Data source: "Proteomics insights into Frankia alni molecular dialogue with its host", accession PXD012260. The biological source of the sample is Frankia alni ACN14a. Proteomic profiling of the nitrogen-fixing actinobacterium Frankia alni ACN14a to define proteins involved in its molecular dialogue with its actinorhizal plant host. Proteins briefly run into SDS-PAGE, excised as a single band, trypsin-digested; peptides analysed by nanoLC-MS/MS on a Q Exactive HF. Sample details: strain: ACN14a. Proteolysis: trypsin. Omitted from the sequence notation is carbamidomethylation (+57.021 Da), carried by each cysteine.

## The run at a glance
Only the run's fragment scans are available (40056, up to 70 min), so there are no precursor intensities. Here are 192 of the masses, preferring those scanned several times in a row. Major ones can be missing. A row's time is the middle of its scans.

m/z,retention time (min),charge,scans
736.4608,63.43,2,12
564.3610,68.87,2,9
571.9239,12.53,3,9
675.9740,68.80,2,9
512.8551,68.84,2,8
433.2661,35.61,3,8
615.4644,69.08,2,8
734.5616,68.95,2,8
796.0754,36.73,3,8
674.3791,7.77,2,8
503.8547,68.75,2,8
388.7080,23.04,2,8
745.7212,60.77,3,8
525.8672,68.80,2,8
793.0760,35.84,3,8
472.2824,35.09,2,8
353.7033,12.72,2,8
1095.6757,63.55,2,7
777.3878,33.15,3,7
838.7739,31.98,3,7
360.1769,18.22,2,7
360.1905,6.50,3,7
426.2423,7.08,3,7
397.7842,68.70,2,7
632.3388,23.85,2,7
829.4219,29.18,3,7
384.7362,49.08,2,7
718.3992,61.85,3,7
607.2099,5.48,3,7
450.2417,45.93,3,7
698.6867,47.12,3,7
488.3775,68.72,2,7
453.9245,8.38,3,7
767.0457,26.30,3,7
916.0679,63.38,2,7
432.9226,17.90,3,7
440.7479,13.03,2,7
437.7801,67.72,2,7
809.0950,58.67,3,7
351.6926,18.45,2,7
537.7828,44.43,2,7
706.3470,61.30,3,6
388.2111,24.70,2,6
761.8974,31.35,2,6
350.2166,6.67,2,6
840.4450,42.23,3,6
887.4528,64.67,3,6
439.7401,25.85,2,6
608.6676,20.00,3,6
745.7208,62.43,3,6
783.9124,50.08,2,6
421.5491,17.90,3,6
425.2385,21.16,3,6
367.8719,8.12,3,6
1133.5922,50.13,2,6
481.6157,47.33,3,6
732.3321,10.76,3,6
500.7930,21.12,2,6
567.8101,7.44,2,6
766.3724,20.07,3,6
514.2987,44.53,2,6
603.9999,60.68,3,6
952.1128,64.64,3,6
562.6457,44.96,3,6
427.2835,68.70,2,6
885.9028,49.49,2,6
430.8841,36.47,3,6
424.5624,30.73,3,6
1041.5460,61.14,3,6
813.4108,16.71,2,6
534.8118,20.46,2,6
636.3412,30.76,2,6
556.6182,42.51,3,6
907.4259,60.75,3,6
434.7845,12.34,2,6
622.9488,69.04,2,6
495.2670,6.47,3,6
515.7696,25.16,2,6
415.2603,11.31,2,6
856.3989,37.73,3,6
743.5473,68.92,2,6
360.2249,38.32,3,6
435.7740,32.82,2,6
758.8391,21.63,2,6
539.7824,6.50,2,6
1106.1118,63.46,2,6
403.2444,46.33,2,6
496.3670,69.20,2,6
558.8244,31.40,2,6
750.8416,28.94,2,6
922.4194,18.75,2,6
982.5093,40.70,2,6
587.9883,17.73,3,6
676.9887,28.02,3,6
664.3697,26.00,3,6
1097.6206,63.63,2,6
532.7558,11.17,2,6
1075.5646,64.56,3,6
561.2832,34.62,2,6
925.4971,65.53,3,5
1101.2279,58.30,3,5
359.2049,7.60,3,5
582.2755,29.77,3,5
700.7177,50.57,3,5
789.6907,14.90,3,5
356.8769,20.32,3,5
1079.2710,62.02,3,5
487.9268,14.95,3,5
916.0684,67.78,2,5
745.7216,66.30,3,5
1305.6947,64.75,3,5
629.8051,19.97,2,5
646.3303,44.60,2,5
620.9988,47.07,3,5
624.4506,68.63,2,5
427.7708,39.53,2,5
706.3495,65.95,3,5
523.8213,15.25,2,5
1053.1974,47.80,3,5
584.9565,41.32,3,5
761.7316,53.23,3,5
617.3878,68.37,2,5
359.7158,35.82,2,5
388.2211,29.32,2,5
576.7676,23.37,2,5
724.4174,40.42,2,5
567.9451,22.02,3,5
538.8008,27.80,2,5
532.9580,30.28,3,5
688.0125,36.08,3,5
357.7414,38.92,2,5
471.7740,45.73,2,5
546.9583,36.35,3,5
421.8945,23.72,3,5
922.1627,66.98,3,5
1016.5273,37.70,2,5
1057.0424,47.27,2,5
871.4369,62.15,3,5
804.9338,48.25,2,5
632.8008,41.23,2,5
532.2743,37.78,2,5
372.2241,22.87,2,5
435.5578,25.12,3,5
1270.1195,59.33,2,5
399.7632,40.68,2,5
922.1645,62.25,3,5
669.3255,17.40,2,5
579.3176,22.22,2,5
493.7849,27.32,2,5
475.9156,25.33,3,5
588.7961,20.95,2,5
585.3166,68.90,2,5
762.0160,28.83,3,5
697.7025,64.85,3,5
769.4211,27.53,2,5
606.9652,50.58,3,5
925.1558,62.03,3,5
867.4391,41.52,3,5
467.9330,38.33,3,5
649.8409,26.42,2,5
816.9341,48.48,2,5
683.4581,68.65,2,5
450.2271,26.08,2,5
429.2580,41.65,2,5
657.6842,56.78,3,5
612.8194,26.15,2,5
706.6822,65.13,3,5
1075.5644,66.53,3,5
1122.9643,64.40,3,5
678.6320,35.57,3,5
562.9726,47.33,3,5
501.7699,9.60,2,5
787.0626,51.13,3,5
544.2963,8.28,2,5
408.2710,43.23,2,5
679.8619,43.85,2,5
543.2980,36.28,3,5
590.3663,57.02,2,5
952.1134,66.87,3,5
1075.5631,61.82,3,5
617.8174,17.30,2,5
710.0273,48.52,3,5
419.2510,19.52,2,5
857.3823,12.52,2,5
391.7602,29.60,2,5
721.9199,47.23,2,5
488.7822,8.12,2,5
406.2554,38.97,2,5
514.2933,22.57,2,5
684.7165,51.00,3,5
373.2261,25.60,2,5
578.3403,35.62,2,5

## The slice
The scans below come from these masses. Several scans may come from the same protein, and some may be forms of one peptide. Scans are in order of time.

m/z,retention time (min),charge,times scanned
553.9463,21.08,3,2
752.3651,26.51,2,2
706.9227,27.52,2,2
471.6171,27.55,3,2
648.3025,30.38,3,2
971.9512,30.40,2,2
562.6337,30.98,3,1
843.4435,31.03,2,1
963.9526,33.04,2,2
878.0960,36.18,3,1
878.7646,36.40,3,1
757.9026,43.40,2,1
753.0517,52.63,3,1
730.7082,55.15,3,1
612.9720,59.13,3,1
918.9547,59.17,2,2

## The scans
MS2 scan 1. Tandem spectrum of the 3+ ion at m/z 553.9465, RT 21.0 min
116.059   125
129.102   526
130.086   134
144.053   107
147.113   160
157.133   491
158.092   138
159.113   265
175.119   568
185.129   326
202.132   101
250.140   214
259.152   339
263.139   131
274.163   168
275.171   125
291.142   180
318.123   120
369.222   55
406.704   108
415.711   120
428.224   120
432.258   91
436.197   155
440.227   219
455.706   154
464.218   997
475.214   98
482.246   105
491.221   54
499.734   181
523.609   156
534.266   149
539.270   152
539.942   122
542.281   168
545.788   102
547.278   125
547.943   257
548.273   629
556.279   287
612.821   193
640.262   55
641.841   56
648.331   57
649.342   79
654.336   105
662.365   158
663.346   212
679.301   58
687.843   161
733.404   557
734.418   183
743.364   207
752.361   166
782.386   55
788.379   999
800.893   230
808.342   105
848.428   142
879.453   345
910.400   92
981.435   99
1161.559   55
Labelled peaks: 175.119 -> y1 +R, 436.197 -> y3 +TC, 662.365 -> y5 +IL, 733.404 -> y6 +A, 848.428 -> y7 +D, 1161.559 -> y10 +PSE, 687.843 -> y12 2+ +GR, 752.361 -> y13 2+ +E, 250.140 -> b4 2+, 406.704 -> b7 2+ +PSE, 464.218 -> b8 2+ +D, 499.734 -> b9 2+ +A, 556.279 -> b10 2+ +I, 612.821 -> b11 2+ +L, 663.346 -> b12 2+ +T, 743.364 -> b13 2+ +C, 158.092 -> y1-NH3, 318.123 -> y2-NH3, 415.711 -> y7-H2O 2+, 482.246 -> b4-NH3, 910.400 -> b8-NH3, 455.706 -> b8-NH3 2+, 981.435 -> b9-NH3, 491.221 -> b9-NH3 2+, 547.278 -> b10-H2O 2+, 654.336 -> b12-H2O 2+, 547.943 -> parent-H2O 3+, 548.273 -> parent-NH3 3+, 157.133 -> internal-AI-CO, 185.129 -> internal-AI, 440.227 -> internal-EGRP
Peptide matches:
1) REGRPSEDAILTCR: almost certain, 99%
Source protein: Polyribonucleotide nucleotidyltransferase (pnp, Q0RDT1)

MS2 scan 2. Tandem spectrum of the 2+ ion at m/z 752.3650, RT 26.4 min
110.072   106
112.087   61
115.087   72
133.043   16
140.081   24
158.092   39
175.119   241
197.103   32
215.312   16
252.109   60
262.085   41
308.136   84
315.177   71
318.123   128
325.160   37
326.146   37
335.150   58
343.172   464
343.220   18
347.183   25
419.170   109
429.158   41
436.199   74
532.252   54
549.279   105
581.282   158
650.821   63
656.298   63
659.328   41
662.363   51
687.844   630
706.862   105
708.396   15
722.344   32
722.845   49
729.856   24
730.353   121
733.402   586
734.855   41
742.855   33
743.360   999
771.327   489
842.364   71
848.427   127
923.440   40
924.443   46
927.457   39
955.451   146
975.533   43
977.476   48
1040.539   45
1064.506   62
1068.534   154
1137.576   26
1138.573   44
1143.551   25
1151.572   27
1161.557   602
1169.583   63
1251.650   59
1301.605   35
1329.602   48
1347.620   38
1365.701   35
Relative to scan 1, this peptide measures about 156.10 Da lighter. The peaks in common include that scan's y1, y3, y5, y6, y7, y10 and y12 2+.
Labelled peaks: 175.119 -> y1 +R, 335.150 -> y2 +C, 436.199 -> y3 +T, 549.279 -> y4 +L, 662.363 -> y5 +I, 733.402 -> y6 +A, 848.427 -> y7 +D, 977.476 -> y8 +E, 1064.506 -> y9 +S, 1161.557 -> y10 +P, 581.282 -> y10 2+, 659.328 -> y11 2+ +R, 687.844 -> y12 2+ +G, 343.172 -> b3 +EGR, 656.298 -> b6 +PSE, 771.327 -> b7 +D, 842.364 -> b8 +A, 955.451 -> b9 +I, 1068.534 -> b10 +L, 1169.583 -> b11 +T, 1329.602 -> b12 +C, 158.092 -> y1-NH3, 318.123 -> y2-NH3, 419.170 -> y3-NH3, 532.252 -> y4-NH3, 1143.551 -> y10-H2O, 650.821 -> y11-NH3 2+, 325.160 -> b3-H2O, 326.146 -> b3-NH3, 1151.572 -> b11-H2O, 315.177 -> a3, 927.457 -> a9, 1040.539 -> a10, 743.360 -> parent-H2O 2+, 262.085 -> internal-TC, 429.158 -> internal-PSED, 112.087 -> imm R-NH3, 133.043 -> imm C(cam)
Peptide matches:
1) EGRPSEDAILTCR: almost certain, 99%
Source protein: Polyribonucleotide nucleotidyltransferase (pnp, Q0RDT1)

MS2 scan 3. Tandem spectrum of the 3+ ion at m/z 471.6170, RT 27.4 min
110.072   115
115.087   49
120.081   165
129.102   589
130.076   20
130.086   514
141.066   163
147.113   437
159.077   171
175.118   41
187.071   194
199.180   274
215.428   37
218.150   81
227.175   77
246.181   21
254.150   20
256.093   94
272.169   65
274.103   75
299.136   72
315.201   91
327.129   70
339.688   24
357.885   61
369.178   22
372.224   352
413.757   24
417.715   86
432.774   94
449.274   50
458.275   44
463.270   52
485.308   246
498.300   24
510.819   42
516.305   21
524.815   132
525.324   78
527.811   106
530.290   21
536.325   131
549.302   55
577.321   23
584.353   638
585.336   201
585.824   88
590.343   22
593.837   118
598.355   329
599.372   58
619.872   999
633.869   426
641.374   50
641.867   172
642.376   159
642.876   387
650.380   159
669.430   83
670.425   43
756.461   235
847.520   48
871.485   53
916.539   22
Labelled peaks: 147.113 -> y1 +K, 218.150 -> y2 +A, 549.302 -> y5 +PSF, 458.275 -> y8 2+ +PLR, 536.325 -> y9 2+ +R, 357.885 -> y9 3+, 593.837 -> y10 2+ +D, 650.380 -> y11 2+ +I, 227.175 -> b2 +LI, 498.300 -> b4 +DR, 432.774 -> b7 2+ +PLR, 524.815 -> b9 2+ +PS, 598.355 -> b10 2+ +F, 633.869 -> b11 2+ +A, 129.102 -> y1-H2O, 130.086 -> y1-NH3, 449.274 -> y8-H2O 2+, 527.811 -> y9-NH3 2+, 641.374 -> y11-H2O 2+, 641.867 -> y11-NH3 2+, 847.520 -> b7-NH3, 516.305 -> b9-NH3 2+, 199.180 -> a2, 120.081 -> imm F
Peptide matches:
1) LIDRPLRPSFAK: almost certain, 99%
Source protein: Polyribonucleotide nucleotidyltransferase (pnp, Q0RDT1)

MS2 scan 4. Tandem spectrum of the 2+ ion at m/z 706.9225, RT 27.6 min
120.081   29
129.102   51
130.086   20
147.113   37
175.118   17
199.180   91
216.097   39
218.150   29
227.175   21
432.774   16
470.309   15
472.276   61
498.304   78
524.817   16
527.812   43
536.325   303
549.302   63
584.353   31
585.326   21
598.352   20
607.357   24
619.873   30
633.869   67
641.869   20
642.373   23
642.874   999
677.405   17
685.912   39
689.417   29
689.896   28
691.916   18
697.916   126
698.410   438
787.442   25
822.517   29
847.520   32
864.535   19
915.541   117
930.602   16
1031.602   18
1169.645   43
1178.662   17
Same neutral mass as scan 3, at another charge and at about the same time. The peaks in common include that scan's b7 2+, b9 2+, b10 2+, b11 2+, y1, y2, y5 and y9 2+.
Labelled peaks: 147.113 -> y1 +K, 218.150 -> y2 +A, 549.302 -> y5 +PSF, 915.541 -> y8 +PLR, 536.325 -> y9 2+ +R, 227.175 -> b2 +LI, 498.304 -> b4 +DR, 864.535 -> b7 +PLR, 432.774 -> b7 2+, 524.817 -> b9 2+ +PS, 598.352 -> b10 2+ +F, 633.869 -> b11 2+ +A, 129.102 -> y1-H2O, 130.086 -> y1-NH3, 527.812 -> y9-NH3 2+, 1169.645 -> y10-NH3, 585.326 -> y10-NH3 2+, 641.869 -> y11-NH3 2+, 847.520 -> b7-NH3, 1031.602 -> b9-NH3, 1178.662 -> b10-NH3, 199.180 -> a2, 470.309 -> a4, 697.916 -> parent-H2O 2+, 698.410 -> parent-NH3 2+, 120.081 -> imm F, 642.373 -> y11-NH3 2+ M+1
Peptide matches:
1) LIDRPLRPSFAK: almost certain, 99%
Source protein: Polyribonucleotide nucleotidyltransferase (pnp, Q0RDT1)

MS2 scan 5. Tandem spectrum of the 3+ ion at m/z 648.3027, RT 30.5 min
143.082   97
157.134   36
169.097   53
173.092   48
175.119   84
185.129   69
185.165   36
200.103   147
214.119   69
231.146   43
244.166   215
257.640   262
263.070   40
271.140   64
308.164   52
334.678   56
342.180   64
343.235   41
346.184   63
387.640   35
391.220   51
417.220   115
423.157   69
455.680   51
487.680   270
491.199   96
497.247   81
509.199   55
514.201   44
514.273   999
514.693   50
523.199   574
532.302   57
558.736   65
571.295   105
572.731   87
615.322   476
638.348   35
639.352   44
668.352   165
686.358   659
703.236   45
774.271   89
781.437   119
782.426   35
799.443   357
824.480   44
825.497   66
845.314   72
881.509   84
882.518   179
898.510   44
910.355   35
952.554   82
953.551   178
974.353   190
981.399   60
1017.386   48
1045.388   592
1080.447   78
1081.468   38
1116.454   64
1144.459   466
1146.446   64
Labelled peaks: 175.119 -> y1 +R, 346.184 -> y3 +GN, 417.220 -> y4 +A, 514.273 -> y5 +P, 257.640 -> y5 2+, 615.322 -> y6 +T, 308.164 -> y6 2+, 686.358 -> y7 +A, 799.443 -> y8 +I, 898.510 -> y9 +V, 263.070 -> b2 +M[Oxidation]D, 703.236 -> b6, 774.271 -> b7 +A, 387.640 -> b7 2+, 845.314 -> b8 +A, 423.157 -> b8 2+, 974.353 -> b9 +E, 487.680 -> b9 2+, 1045.388 -> b10 +A, 523.199 -> b10 2+, 1144.459 -> b11 +V, 572.731 -> b11 2+, 497.247 -> y5-NH3, 668.352 -> y7-H2O, 334.678 -> y7-H2O 2+, 781.437 -> y8-H2O, 391.220 -> y8-H2O 2+, 910.355 -> b9-CH4SO, 157.134 -> internal-IA-CO, 169.097 -> internal-PA, 173.092 -> internal-AT, 185.129 -> internal-IA
Peptide matches:
1) M[Oxidation]DDSTHAAEAVIATPAGNR: almost certain, 99%
Source protein: Polyribonucleotide nucleotidyltransferase (pnp, Q0RDT1)
Probable second peptide in the scan: AAAQAGPDAVVVPK (2+), giving 143.082 -> b2, 214.119 -> b3, 244.166 -> y2, 342.180 -> b4, 343.235 -> y3, 881.509 -> y9

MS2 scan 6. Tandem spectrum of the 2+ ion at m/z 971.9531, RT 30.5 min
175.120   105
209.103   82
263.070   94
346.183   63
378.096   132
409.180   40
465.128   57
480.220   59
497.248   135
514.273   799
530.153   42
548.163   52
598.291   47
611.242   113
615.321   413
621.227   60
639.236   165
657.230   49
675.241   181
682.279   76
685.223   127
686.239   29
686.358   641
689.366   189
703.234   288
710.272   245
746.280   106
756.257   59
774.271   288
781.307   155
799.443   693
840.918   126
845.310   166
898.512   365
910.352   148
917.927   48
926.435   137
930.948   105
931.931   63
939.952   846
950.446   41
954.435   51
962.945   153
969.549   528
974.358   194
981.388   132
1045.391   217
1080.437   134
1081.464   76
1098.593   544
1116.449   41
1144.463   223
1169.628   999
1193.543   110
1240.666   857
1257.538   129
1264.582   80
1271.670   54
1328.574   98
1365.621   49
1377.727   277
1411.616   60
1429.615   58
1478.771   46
The same neutral mass as scan 5, in a different charge state and at about the same time. The peaks in common include scan 5's b11, y1, y3, y5, y6, y7, y8 and y9.
Labelled peaks: 175.120 -> y1 +R, 346.183 -> y3 +GN, 514.273 -> y5 +PA, 615.321 -> y6 +T, 686.358 -> y7 +A, 799.443 -> y8 +I, 898.512 -> y9 +V, 969.549 -> y10 +A, 1098.593 -> y11 +E, 1169.628 -> y12 +A, 1240.666 -> y13 +A, 1377.727 -> y14 +H, 689.366 -> y14 2+, 1478.771 -> y15 +T, 840.918 -> y17 2+ +DS, 263.070 -> b2 +M[Oxidation]D, 378.096 -> b3 +D, 465.128 -> b4 +S, 703.234 -> b6 +TH, 774.271 -> b7 +A, 845.310 -> b8 +A, 974.358 -> b9 +E, 1045.391 -> b10 +A, 1144.463 -> b11 +V, 1257.538 -> b12 +I, 1328.574 -> b13 +A, 1429.615 -> b14 +T, 497.248 -> y5-NH3, 598.291 -> y6-NH3, 548.163 -> b5-H2O, 639.236 -> b6-CH4SO, 685.223 -> b6-H2O, 710.272 -> b7-CH4SO, 756.257 -> b7-H2O, 781.307 -> b8-CH4SO, 910.352 -> b9-CH4SO, 981.388 -> b10-CH4SO, 1193.543 -> b12-CH4SO, 1264.582 -> b13-CH4SO, 1365.621 -> b14-CH4SO, 1411.616 -> b14-H2O, 675.241 -> a6, 746.280 -> a7, 939.952 -> parent-CH4SO 2+, 962.945 -> parent-H2O 2+, 209.103 -> internal-HA, 409.180 -> internal-HAAE
Peptide matches:
1) M[Oxidation]DDSTHAAEAVIATPAGNR: almost certain, 98%
Source protein: Polyribonucleotide nucleotidyltransferase (pnp, Q0RDT1)

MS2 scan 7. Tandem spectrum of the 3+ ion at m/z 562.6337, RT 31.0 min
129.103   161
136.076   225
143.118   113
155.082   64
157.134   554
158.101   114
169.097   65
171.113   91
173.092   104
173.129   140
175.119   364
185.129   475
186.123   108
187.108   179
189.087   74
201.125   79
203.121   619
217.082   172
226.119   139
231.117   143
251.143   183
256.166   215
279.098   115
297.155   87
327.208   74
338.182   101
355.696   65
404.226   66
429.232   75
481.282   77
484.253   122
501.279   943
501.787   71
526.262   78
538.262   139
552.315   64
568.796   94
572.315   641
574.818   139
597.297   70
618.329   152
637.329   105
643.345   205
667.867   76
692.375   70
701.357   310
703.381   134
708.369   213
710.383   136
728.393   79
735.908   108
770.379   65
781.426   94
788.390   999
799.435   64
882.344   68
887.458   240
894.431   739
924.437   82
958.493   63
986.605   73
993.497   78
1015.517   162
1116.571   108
Labelled peaks: 175.119 -> y1 +R, 404.226 -> y3 +QT, 501.279 -> y4 +P, 251.143 -> y4 2+, 572.315 -> y5 +A, 701.357 -> y6 +E, 788.390 -> y7 +S, 887.458 -> y8 +V, 958.493 -> y9 +A, 1015.517 -> y10 +G, 1116.571 -> y11 +T, 185.129 -> b2 +AL, 256.166 -> b3 +A, 728.393 -> b9, 799.435 -> b10 +A, 484.253 -> y4-NH3, 770.379 -> y7-H2O, 481.282 -> b6-H2O, 552.315 -> b7-H2O, 710.383 -> b9-H2O, 781.426 -> b10-H2O, 157.134 -> a2, 143.118 -> internal-AV-CO, 155.082 -> internal-AT-H2O, 169.097 -> internal-AP, 171.113 -> internal-AV, 173.092 -> internal-AT, 187.108 -> internal-VS, 189.087 -> internal-SE-CO, 217.082 -> internal-SE, 226.119 -> internal-PQ, 297.155 -> internal-APQ
Peptide matches:
1) ALAAATATGAVSEAPQTR: almost certain, 99%
Source protein: Adenylate cyclase (FRAAL6555, Q0RBK6)

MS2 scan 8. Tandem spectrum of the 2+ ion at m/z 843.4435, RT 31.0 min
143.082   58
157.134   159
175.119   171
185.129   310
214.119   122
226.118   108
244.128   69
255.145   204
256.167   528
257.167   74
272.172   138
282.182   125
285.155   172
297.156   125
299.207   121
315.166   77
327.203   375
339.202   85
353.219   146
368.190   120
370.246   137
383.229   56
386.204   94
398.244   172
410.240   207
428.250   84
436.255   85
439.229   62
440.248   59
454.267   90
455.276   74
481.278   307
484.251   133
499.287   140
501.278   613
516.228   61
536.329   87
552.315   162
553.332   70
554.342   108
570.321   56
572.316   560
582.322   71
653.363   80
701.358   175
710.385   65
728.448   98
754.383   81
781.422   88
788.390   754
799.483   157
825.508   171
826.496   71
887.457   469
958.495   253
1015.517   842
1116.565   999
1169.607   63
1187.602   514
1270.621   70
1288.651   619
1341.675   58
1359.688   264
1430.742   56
Same neutral mass as scan 7, at another charge and at about the same time. Recurring here: that scan's y4, y5, y6, y7, y8, y9, y10 and y11.
Labelled peaks: 175.119 -> y1 +R, 501.278 -> y4 +PQT, 572.316 -> y5 +A, 701.358 -> y6 +E, 788.390 -> y7 +S, 887.457 -> y8 +V, 958.495 -> y9 +A, 1015.517 -> y10 +G, 1116.565 -> y11 +T, 1187.602 -> y12 +A, 1288.651 -> y13 +T, 1359.688 -> y14 +A, 185.129 -> b2 +AL, 256.167 -> b3 +A, 327.203 -> b4 +A, 398.244 -> b5 +A, 499.287 -> b6 +T, 570.321 -> b7 +A, 484.251 -> y4-NH3, 1341.675 -> y14-H2O, 481.278 -> b6-H2O, 552.315 -> b7-H2O, 653.363 -> b8-H2O, 710.385 -> b9-H2O, 781.422 -> b10-H2O, 157.134 -> a2, 299.207 -> a4, 370.246 -> a5, 143.082 -> internal-AA, 214.119 -> internal-AAA, 226.118 -> internal-PQ, 244.128 -> internal-AAT, 297.156 -> internal-APQ, 315.166 -> internal-AAAT
Peptide matches:
1) ALAAATATGAVSEAPQTR: almost certain, 99%
Source protein: Adenylate cyclase (FRAAL6555, Q0RBK6)

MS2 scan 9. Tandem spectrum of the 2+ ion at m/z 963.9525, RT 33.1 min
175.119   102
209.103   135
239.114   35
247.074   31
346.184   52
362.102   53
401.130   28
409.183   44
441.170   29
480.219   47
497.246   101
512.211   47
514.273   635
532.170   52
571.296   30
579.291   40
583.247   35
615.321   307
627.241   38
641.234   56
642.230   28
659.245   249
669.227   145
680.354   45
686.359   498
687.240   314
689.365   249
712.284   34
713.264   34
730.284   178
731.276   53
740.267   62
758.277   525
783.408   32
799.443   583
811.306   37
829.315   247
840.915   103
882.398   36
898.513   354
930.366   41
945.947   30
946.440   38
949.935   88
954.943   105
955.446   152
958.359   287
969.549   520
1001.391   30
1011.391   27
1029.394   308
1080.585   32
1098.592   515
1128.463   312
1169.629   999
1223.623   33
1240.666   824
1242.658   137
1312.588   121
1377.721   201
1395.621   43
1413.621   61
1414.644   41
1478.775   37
Against scan 5, the neutral mass is about 16.00 Da lighter. Shared peaks include that scan's y1, y3, y5, y6, y7, y8 and y9. Moved by the same mass: scan 5's b2 to 247.074, b6 to 687.240, b7 to 758.277, b8 to 829.315, b9 to 958.359.
Labelled peaks: 175.119 -> y1 +R, 346.184 -> y3 +GN, 514.273 -> y5 +PA, 615.321 -> y6 +T, 686.359 -> y7 +A, 799.443 -> y8 +I, 898.513 -> y9 +V, 969.549 -> y10 +A, 1098.592 -> y11 +E, 1169.629 -> y12 +A, 1240.666 -> y13 +A, 1377.721 -> y14 +H, 689.365 -> y14 2+, 1478.775 -> y15 +T, 783.408 -> y16 2+ +S, 840.915 -> y17 2+ +D, 247.074 -> b2 +MD, 362.102 -> b3 +D, 687.240 -> b6 +STH, 758.277 -> b7 +A, 829.315 -> b8 +A, 958.359 -> b9 +E, 1029.394 -> b10 +A, 1128.463 -> b11 +V, 1312.588 -> b13 +IA, 1413.621 -> b14 +T, 497.246 -> y5-NH3, 1080.585 -> y11-H2O, 680.354 -> y14-H2O 2+, 532.170 -> b5-H2O, 669.227 -> b6-H2O, 740.267 -> b7-H2O, 811.306 -> b8-H2O, 1011.391 -> b10-H2O, 1395.621 -> b14-H2O, 659.245 -> a6, 730.284 -> a7, 930.366 -> a9, 954.943 -> parent-H2O 2+, 955.446 -> parent-NH3 2+, 209.103 -> internal-HA, 239.114 -> internal-TH, 409.183 -> internal-HAAE, 441.170 -> internal-DSTH
Peptide matches:
1) MDDSTHAAEAVIATPAGNR: almost certain, 99%
Source protein: Polyribonucleotide nucleotidyltransferase (pnp, Q0RDT1)

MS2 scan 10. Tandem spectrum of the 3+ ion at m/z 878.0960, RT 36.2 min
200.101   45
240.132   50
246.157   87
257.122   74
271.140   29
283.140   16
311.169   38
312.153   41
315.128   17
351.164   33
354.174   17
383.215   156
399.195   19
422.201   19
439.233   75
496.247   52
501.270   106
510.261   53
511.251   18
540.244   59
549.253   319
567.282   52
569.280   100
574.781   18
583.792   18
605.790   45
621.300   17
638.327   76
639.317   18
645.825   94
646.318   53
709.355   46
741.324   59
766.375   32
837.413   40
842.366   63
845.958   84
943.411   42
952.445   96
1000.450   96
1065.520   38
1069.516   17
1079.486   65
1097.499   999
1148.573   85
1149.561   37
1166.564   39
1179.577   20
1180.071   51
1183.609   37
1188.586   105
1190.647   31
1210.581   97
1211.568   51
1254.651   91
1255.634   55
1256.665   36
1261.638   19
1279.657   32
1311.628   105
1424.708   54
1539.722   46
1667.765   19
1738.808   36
Labelled peaks: 246.157 -> y2 +AR, 383.215 -> y3 +H, 569.280 -> y5 +AD, 741.324 -> y7 +GD, 842.366 -> y8 +T, 943.411 -> y9 +T, 1000.450 -> y10 +G, 1097.499 -> y11 +P, 549.253 -> y11 2+, 1210.581 -> y12 +L, 605.790 -> y12 2+, 1311.628 -> y13 +T, 1424.708 -> y14 +L, 1539.722 -> y15 +D, 1667.765 -> y16 +Q, 1738.808 -> y17 +A, 1188.586 -> y24 2+, 257.122 -> b3 +GAQ, 354.174 -> b4 +P, 496.247 -> b6 +AA, 567.282 -> b7 +A, 766.375 -> b9 +QA, 1079.486 -> y11-H2O, 540.244 -> y11-H2O 2+, 1179.577 -> y24-H2O 2+, 1180.071 -> y24-NH3 2+, 200.101 -> internal-AQ, 240.132 -> internal-PAA, 271.140 -> internal-AAQ, 311.169 -> internal-PAAA, 315.128 -> internal-AQD, 399.195 -> internal-AQAQ, 510.261 -> internal-PAAAQA
Peptide matches:
1) GAQPAAAQAQAQDLTLPGTTGDADHAR: almost certain, 99%
Source protein: Adenylate cyclase (FRAAL6555, Q0RBK6)

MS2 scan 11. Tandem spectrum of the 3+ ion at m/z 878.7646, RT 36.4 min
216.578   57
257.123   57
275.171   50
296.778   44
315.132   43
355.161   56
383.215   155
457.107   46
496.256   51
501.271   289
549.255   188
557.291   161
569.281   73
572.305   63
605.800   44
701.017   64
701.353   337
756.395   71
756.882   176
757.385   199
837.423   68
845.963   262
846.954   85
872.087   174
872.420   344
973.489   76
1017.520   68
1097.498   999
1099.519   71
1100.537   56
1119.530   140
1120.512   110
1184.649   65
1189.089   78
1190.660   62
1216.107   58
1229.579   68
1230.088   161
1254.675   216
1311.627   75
Labelled peaks: 383.215 -> y3 +HAR, 569.281 -> y5 +AD, 1097.498 -> y11, 549.255 -> y11 2+, 605.800 -> y12 2+ +L, 1311.627 -> y13 +T, 257.123 -> b3 +GAQ, 496.256 -> b6 +PAA, 1229.579 -> b26 2+, 872.087 -> parent-H2O 3+, 872.420 -> parent-NH3 3+, 315.132 -> internal-AQD, 1230.088 -> b26 2+ M+1
Peptide matches:
1) GAQPAAAQAQAQDLTLPGTTGDADHAR with an M+2 precursor: highly likely, 85%
Source protein: Adenylate cyclase (FRAAL6555, Q0RBK6)

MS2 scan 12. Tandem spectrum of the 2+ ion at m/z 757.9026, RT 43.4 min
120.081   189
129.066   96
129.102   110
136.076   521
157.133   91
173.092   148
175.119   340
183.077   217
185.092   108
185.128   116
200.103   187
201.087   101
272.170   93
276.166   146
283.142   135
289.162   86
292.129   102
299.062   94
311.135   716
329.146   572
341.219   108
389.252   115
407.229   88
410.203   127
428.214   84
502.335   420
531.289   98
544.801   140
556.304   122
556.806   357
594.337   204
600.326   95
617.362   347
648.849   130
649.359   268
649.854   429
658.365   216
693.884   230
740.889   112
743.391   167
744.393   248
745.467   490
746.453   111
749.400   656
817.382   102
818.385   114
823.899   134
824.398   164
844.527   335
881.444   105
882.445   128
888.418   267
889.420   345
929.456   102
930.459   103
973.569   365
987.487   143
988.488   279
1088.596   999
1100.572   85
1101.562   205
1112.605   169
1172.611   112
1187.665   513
Labelled peaks: 175.119 -> y1 +R, 289.162 -> y3 +GG, 531.289 -> y5 +LE, 817.382 -> y8 +NGD, 888.418 -> y9 +A, 987.487 -> y10 +V, 1100.572 -> y11 +L, 185.128 -> b2 +AL, 157.133 -> a2, 818.385 -> y8 M+1, 889.420 -> y9 M+1, 988.488 -> y10 M+1
Peptide matches:
1) ALGTALVANGDLEGGR with an M+1 precursor: highly likely, 85%
Source protein: Adenylate cyclase (FRAAL6555, Q0RBK6)

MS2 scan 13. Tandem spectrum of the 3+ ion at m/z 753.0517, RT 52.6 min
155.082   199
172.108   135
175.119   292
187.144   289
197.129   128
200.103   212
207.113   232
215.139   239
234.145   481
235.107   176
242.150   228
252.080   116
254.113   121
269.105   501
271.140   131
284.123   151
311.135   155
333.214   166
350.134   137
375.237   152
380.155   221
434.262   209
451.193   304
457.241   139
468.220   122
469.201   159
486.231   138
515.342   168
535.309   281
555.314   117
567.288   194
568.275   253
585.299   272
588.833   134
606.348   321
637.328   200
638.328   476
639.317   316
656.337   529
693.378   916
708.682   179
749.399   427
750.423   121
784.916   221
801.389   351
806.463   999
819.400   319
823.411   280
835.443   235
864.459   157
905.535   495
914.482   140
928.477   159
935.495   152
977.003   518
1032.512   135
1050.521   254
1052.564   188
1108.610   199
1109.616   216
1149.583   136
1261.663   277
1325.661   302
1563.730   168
Labelled peaks: 234.145 -> y2 +SK, 333.214 -> y3 +V, 434.262 -> y4 +T, 535.309 -> y5 +T, 606.348 -> y6 +A, 693.378 -> y7 +S, 806.463 -> y8 +L, 905.535 -> y9 +V, 1052.564 -> y10 +M[Oxidation], 1325.661 -> y13 +GDT, 200.103 -> b2 +QA, 271.140 -> b3 +A, 486.231 -> b6 +GSA, 585.299 -> b7 +V, 656.337 -> b8 +A, 819.400 -> b9 +Y, 1261.663 -> y13-CH4SO, 254.113 -> b3-NH3, 311.135 -> b4-NH3, 468.220 -> b6-H2O, 469.201 -> b6-NH3, 567.288 -> b7-H2O, 568.275 -> b7-NH3, 638.328 -> b8-H2O, 801.389 -> b9-H2O, 172.108 -> a2, 207.113 -> internal-AY-CO, 235.107 -> internal-AY
Peptide matches:
1) QAAGSAVAYLGDTM[Oxidation]VLSATTVSK: almost certain, 99%
Source protein: Polyribonucleotide nucleotidyltransferase (pnp, Q0RDT1)
Probable second peptide in the scan: AAVLVDAGIGYGELR (2+), giving 175.119 -> y1, 242.150 -> b3, 637.328 -> y5, 864.459 -> y8, 935.495 -> y9, 1050.521 -> y10, 1149.583 -> y11

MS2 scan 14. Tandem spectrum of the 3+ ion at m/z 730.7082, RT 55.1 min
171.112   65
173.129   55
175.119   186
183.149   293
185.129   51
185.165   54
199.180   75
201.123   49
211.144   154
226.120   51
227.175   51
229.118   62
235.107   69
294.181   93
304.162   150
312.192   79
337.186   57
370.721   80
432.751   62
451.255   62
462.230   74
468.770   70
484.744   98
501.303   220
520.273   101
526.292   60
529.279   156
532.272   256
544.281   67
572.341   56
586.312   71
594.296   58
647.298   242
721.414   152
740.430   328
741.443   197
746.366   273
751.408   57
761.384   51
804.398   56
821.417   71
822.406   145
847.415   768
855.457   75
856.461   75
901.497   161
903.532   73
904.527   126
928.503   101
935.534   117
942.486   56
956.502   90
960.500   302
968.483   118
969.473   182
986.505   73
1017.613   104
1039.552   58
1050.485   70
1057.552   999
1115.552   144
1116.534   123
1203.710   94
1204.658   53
Labelled peaks: 175.119 -> y1 +R, 304.162 -> y2 +E, 532.272 -> y4 +VE, 647.298 -> y5 +D, 746.366 -> y6 +V, 847.415 -> y7 +T, 960.500 -> y8 +L, 1057.552 -> y9 +P, 529.279 -> y9 2+, 226.120 -> b2 +QP, 942.486 -> y8-H2O, 520.273 -> y9-H2O 2+, 337.186 -> b3-NH3, 821.417 -> b7-H2O, 822.406 -> b7-NH3, 968.483 -> b8-H2O, 969.473 -> b8-NH3, 484.744 -> b8-H2O 2+, 1115.552 -> b9-H2O, 1116.534 -> b9-NH3, 173.129 -> internal-TV-CO, 183.149 -> internal-PL-CO, 201.123 -> internal-TV, 211.144 -> internal-PL, 229.118 -> internal-LD, 294.181 -> internal-PLT-H2O, 312.192 -> internal-PLT
Peptide matches:
1) QPKEQLDFFPLTVDVEER: almost certain, 99%
Source protein: Polyribonucleotide nucleotidyltransferase (pnp, Q0RDT1)
Probable second peptide in the scan: ILGQNPQLALALTDPAAPASVK (3+), giving 227.175 -> b2, 501.303 -> y5, 572.341 -> y6, 740.430 -> y8, 751.408 -> b7, 855.457 -> y9, 935.534 -> b9, 956.502 -> y10

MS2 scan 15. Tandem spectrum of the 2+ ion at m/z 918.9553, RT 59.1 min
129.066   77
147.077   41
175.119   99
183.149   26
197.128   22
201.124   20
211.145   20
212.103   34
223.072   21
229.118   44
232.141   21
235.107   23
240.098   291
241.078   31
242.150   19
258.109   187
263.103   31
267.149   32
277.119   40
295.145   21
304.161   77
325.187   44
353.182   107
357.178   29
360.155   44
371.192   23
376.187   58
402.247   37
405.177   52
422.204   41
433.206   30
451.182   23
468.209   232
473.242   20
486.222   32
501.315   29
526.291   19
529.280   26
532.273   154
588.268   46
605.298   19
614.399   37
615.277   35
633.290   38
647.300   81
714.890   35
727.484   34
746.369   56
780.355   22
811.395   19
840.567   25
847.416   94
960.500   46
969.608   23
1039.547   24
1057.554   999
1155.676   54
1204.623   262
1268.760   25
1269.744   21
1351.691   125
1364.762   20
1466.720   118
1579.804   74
Against scan 14, this peptide measures about 353.21 Da lighter. Shared peaks include scan 14's y2, y4, y5, y6, y7, y8, y9 and y9 2+.
Labelled peaks: 175.119 -> y1 +R, 304.161 -> y2 +E, 433.206 -> y3 +E, 532.273 -> y4 +V, 647.300 -> y5 +D, 746.369 -> y6 +V, 847.416 -> y7 +T, 960.500 -> y8 +L, 1057.554 -> y9 +P, 529.280 -> y9 2+, 1204.623 -> y10 +F, 1351.691 -> y11 +F, 1466.720 -> y12 +D, 1579.804 -> y13 +L, 258.109 -> b2 +EQ, 371.192 -> b3 +L, 486.222 -> b4 +D, 633.290 -> b5 +F, 780.355 -> b6 +F, 1039.547 -> y9-H2O, 240.098 -> b2-H2O, 353.182 -> b3-H2O, 468.209 -> b4-H2O, 615.277 -> b5-H2O, 605.298 -> a5, 183.149 -> internal-PL-CO, 201.124 -> internal-TV, 211.145 -> internal-PL, 229.118 -> internal-LD, 235.107 -> internal-DF-CO, 242.150 -> internal-QL, 263.103 -> internal-DF, 267.149 -> internal-FF-CO, 295.145 -> internal-FF, 357.178 -> internal-QLD, 376.187 -> internal-LDF, 526.291 -> internal-PLTVD
Peptide matches:
1) EQLDFFPLTVDVEER: almost certain, 99%
Source protein: Polyribonucleotide nucleotidyltransferase (pnp, Q0RDT1)
Probable second peptide in the scan: TTDHGVTVSLESGTTIDAELLLVAVGR (3+), giving 232.141 -> y2, 402.247 -> y4, 501.315 -> y5, 614.399 -> y6, 727.484 -> y7, 811.395 -> b8, 840.567 -> y8, 969.608 -> y9, 1155.676 -> y11, 1268.760 -> y12

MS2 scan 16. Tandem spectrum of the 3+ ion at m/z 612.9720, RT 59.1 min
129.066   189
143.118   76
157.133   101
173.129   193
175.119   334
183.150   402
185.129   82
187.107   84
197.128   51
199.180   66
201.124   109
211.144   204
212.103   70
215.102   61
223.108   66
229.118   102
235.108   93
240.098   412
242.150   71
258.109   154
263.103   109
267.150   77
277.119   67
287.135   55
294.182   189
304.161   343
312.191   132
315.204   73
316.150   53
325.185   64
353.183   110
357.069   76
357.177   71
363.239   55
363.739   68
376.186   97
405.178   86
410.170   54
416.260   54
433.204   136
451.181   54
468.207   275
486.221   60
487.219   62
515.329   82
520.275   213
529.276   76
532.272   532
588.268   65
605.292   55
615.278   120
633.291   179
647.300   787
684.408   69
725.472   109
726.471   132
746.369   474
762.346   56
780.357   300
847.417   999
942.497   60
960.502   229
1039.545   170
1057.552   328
The same neutral mass as scan 15, in a different charge state and at about the same time. The peaks in common include that scan's y3, y4, y5, y6, y7, y8, y9 and y9 2+.
Labelled peaks: 175.119 -> y1 +R, 304.161 -> y2 +E, 433.204 -> y3 +E, 532.272 -> y4 +V, 647.300 -> y5 +D, 746.369 -> y6 +V, 847.417 -> y7 +T, 960.502 -> y8 +L, 1057.552 -> y9 +P, 529.276 -> y9 2+, 258.109 -> b2 +EQ, 486.221 -> b4 +LD, 633.291 -> b5 +F, 780.357 -> b6 +F, 287.135 -> y2-NH3, 942.497 -> y8-H2O, 1039.545 -> y9-H2O, 520.275 -> y9-H2O 2+, 240.098 -> b2-H2O, 353.183 -> b3-H2O, 468.207 -> b4-H2O, 615.278 -> b5-H2O, 762.346 -> b6-H2O, 605.292 -> a5, 173.129 -> internal-TV-CO, 183.150 -> internal-PL-CO, 187.107 -> internal-VD-CO, 201.124 -> internal-TV, 211.144 -> internal-PL, 215.102 -> internal-VD, 229.118 -> internal-LD, 235.108 -> internal-DF-CO, 242.150 -> internal-QL, 263.103 -> internal-DF, 294.182 -> internal-PLT-H2O, 312.191 -> internal-PLT, 316.150 -> internal-TVD, 357.177 -> internal-QLD, 376.186 -> internal-LDF, 410.170 -> internal-DFF
Peptide matches:
1) EQLDFFPLTVDVEER: almost certain, 99%
Source protein: Polyribonucleotide nucleotidyltransferase (pnp, Q0RDT1)

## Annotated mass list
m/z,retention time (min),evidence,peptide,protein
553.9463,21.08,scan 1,REGRPSEDAILTCR,pnp
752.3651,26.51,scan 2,EGRPSEDAILTCR,pnp
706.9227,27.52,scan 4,LIDRPLRPSFAK,pnp
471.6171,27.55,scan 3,LIDRPLRPSFAK,pnp
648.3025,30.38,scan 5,M[Oxidation]DDSTHAAEAVIATPAGNR,pnp
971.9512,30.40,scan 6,M[Oxidation]DDSTHAAEAVIATPAGNR,pnp
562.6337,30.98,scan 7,ALAAATATGAVSEAPQTR,Adenylate cyclase (Q0RBK6)
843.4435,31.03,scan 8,ALAAATATGAVSEAPQTR,Adenylate cyclase (Q0RBK6)
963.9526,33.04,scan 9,MDDSTHAAEAVIATPAGNR,pnp
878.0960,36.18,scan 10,GAQPAAAQAQAQDLTLPGTTGDADHAR,Adenylate cyclase (Q0RBK6)
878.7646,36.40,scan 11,GAQPAAAQAQAQDLTLPGTTGDADHAR with an M+2 precursor,Adenylate cyclase (Q0RBK6)
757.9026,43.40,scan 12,ALGTALVANGDLEGGR with an M+1 precursor,Adenylate cyclase (Q0RBK6)
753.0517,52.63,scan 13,QAAGSAVAYLGDTM[Oxidation]VLSATTVSK,pnp
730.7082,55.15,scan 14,QPKEQLDFFPLTVDVEER,pnp
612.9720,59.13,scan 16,EQLDFFPLTVDVEER,pnp
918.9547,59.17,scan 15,EQLDFFPLTVDVEER,pnp

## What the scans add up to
- Scans 1, 2, 3, 4, 5, 6, 9, 13, 14, 15 and 16: 7 peptides of Polyribonucleotide nucleotidyltransferase (pnp, Q0RDT1). These scans cover residues 1-19, 31-71 and 85-110 of its 729 residues.
- Scans 7, 8, 10, 11 and 12: 3 peptides of Adenylate cyclase (FRAAL6555, Q0RBK6). These scans cover residues 1138-1153, 1159-1176 and 1243-1269 of its 1282 residues.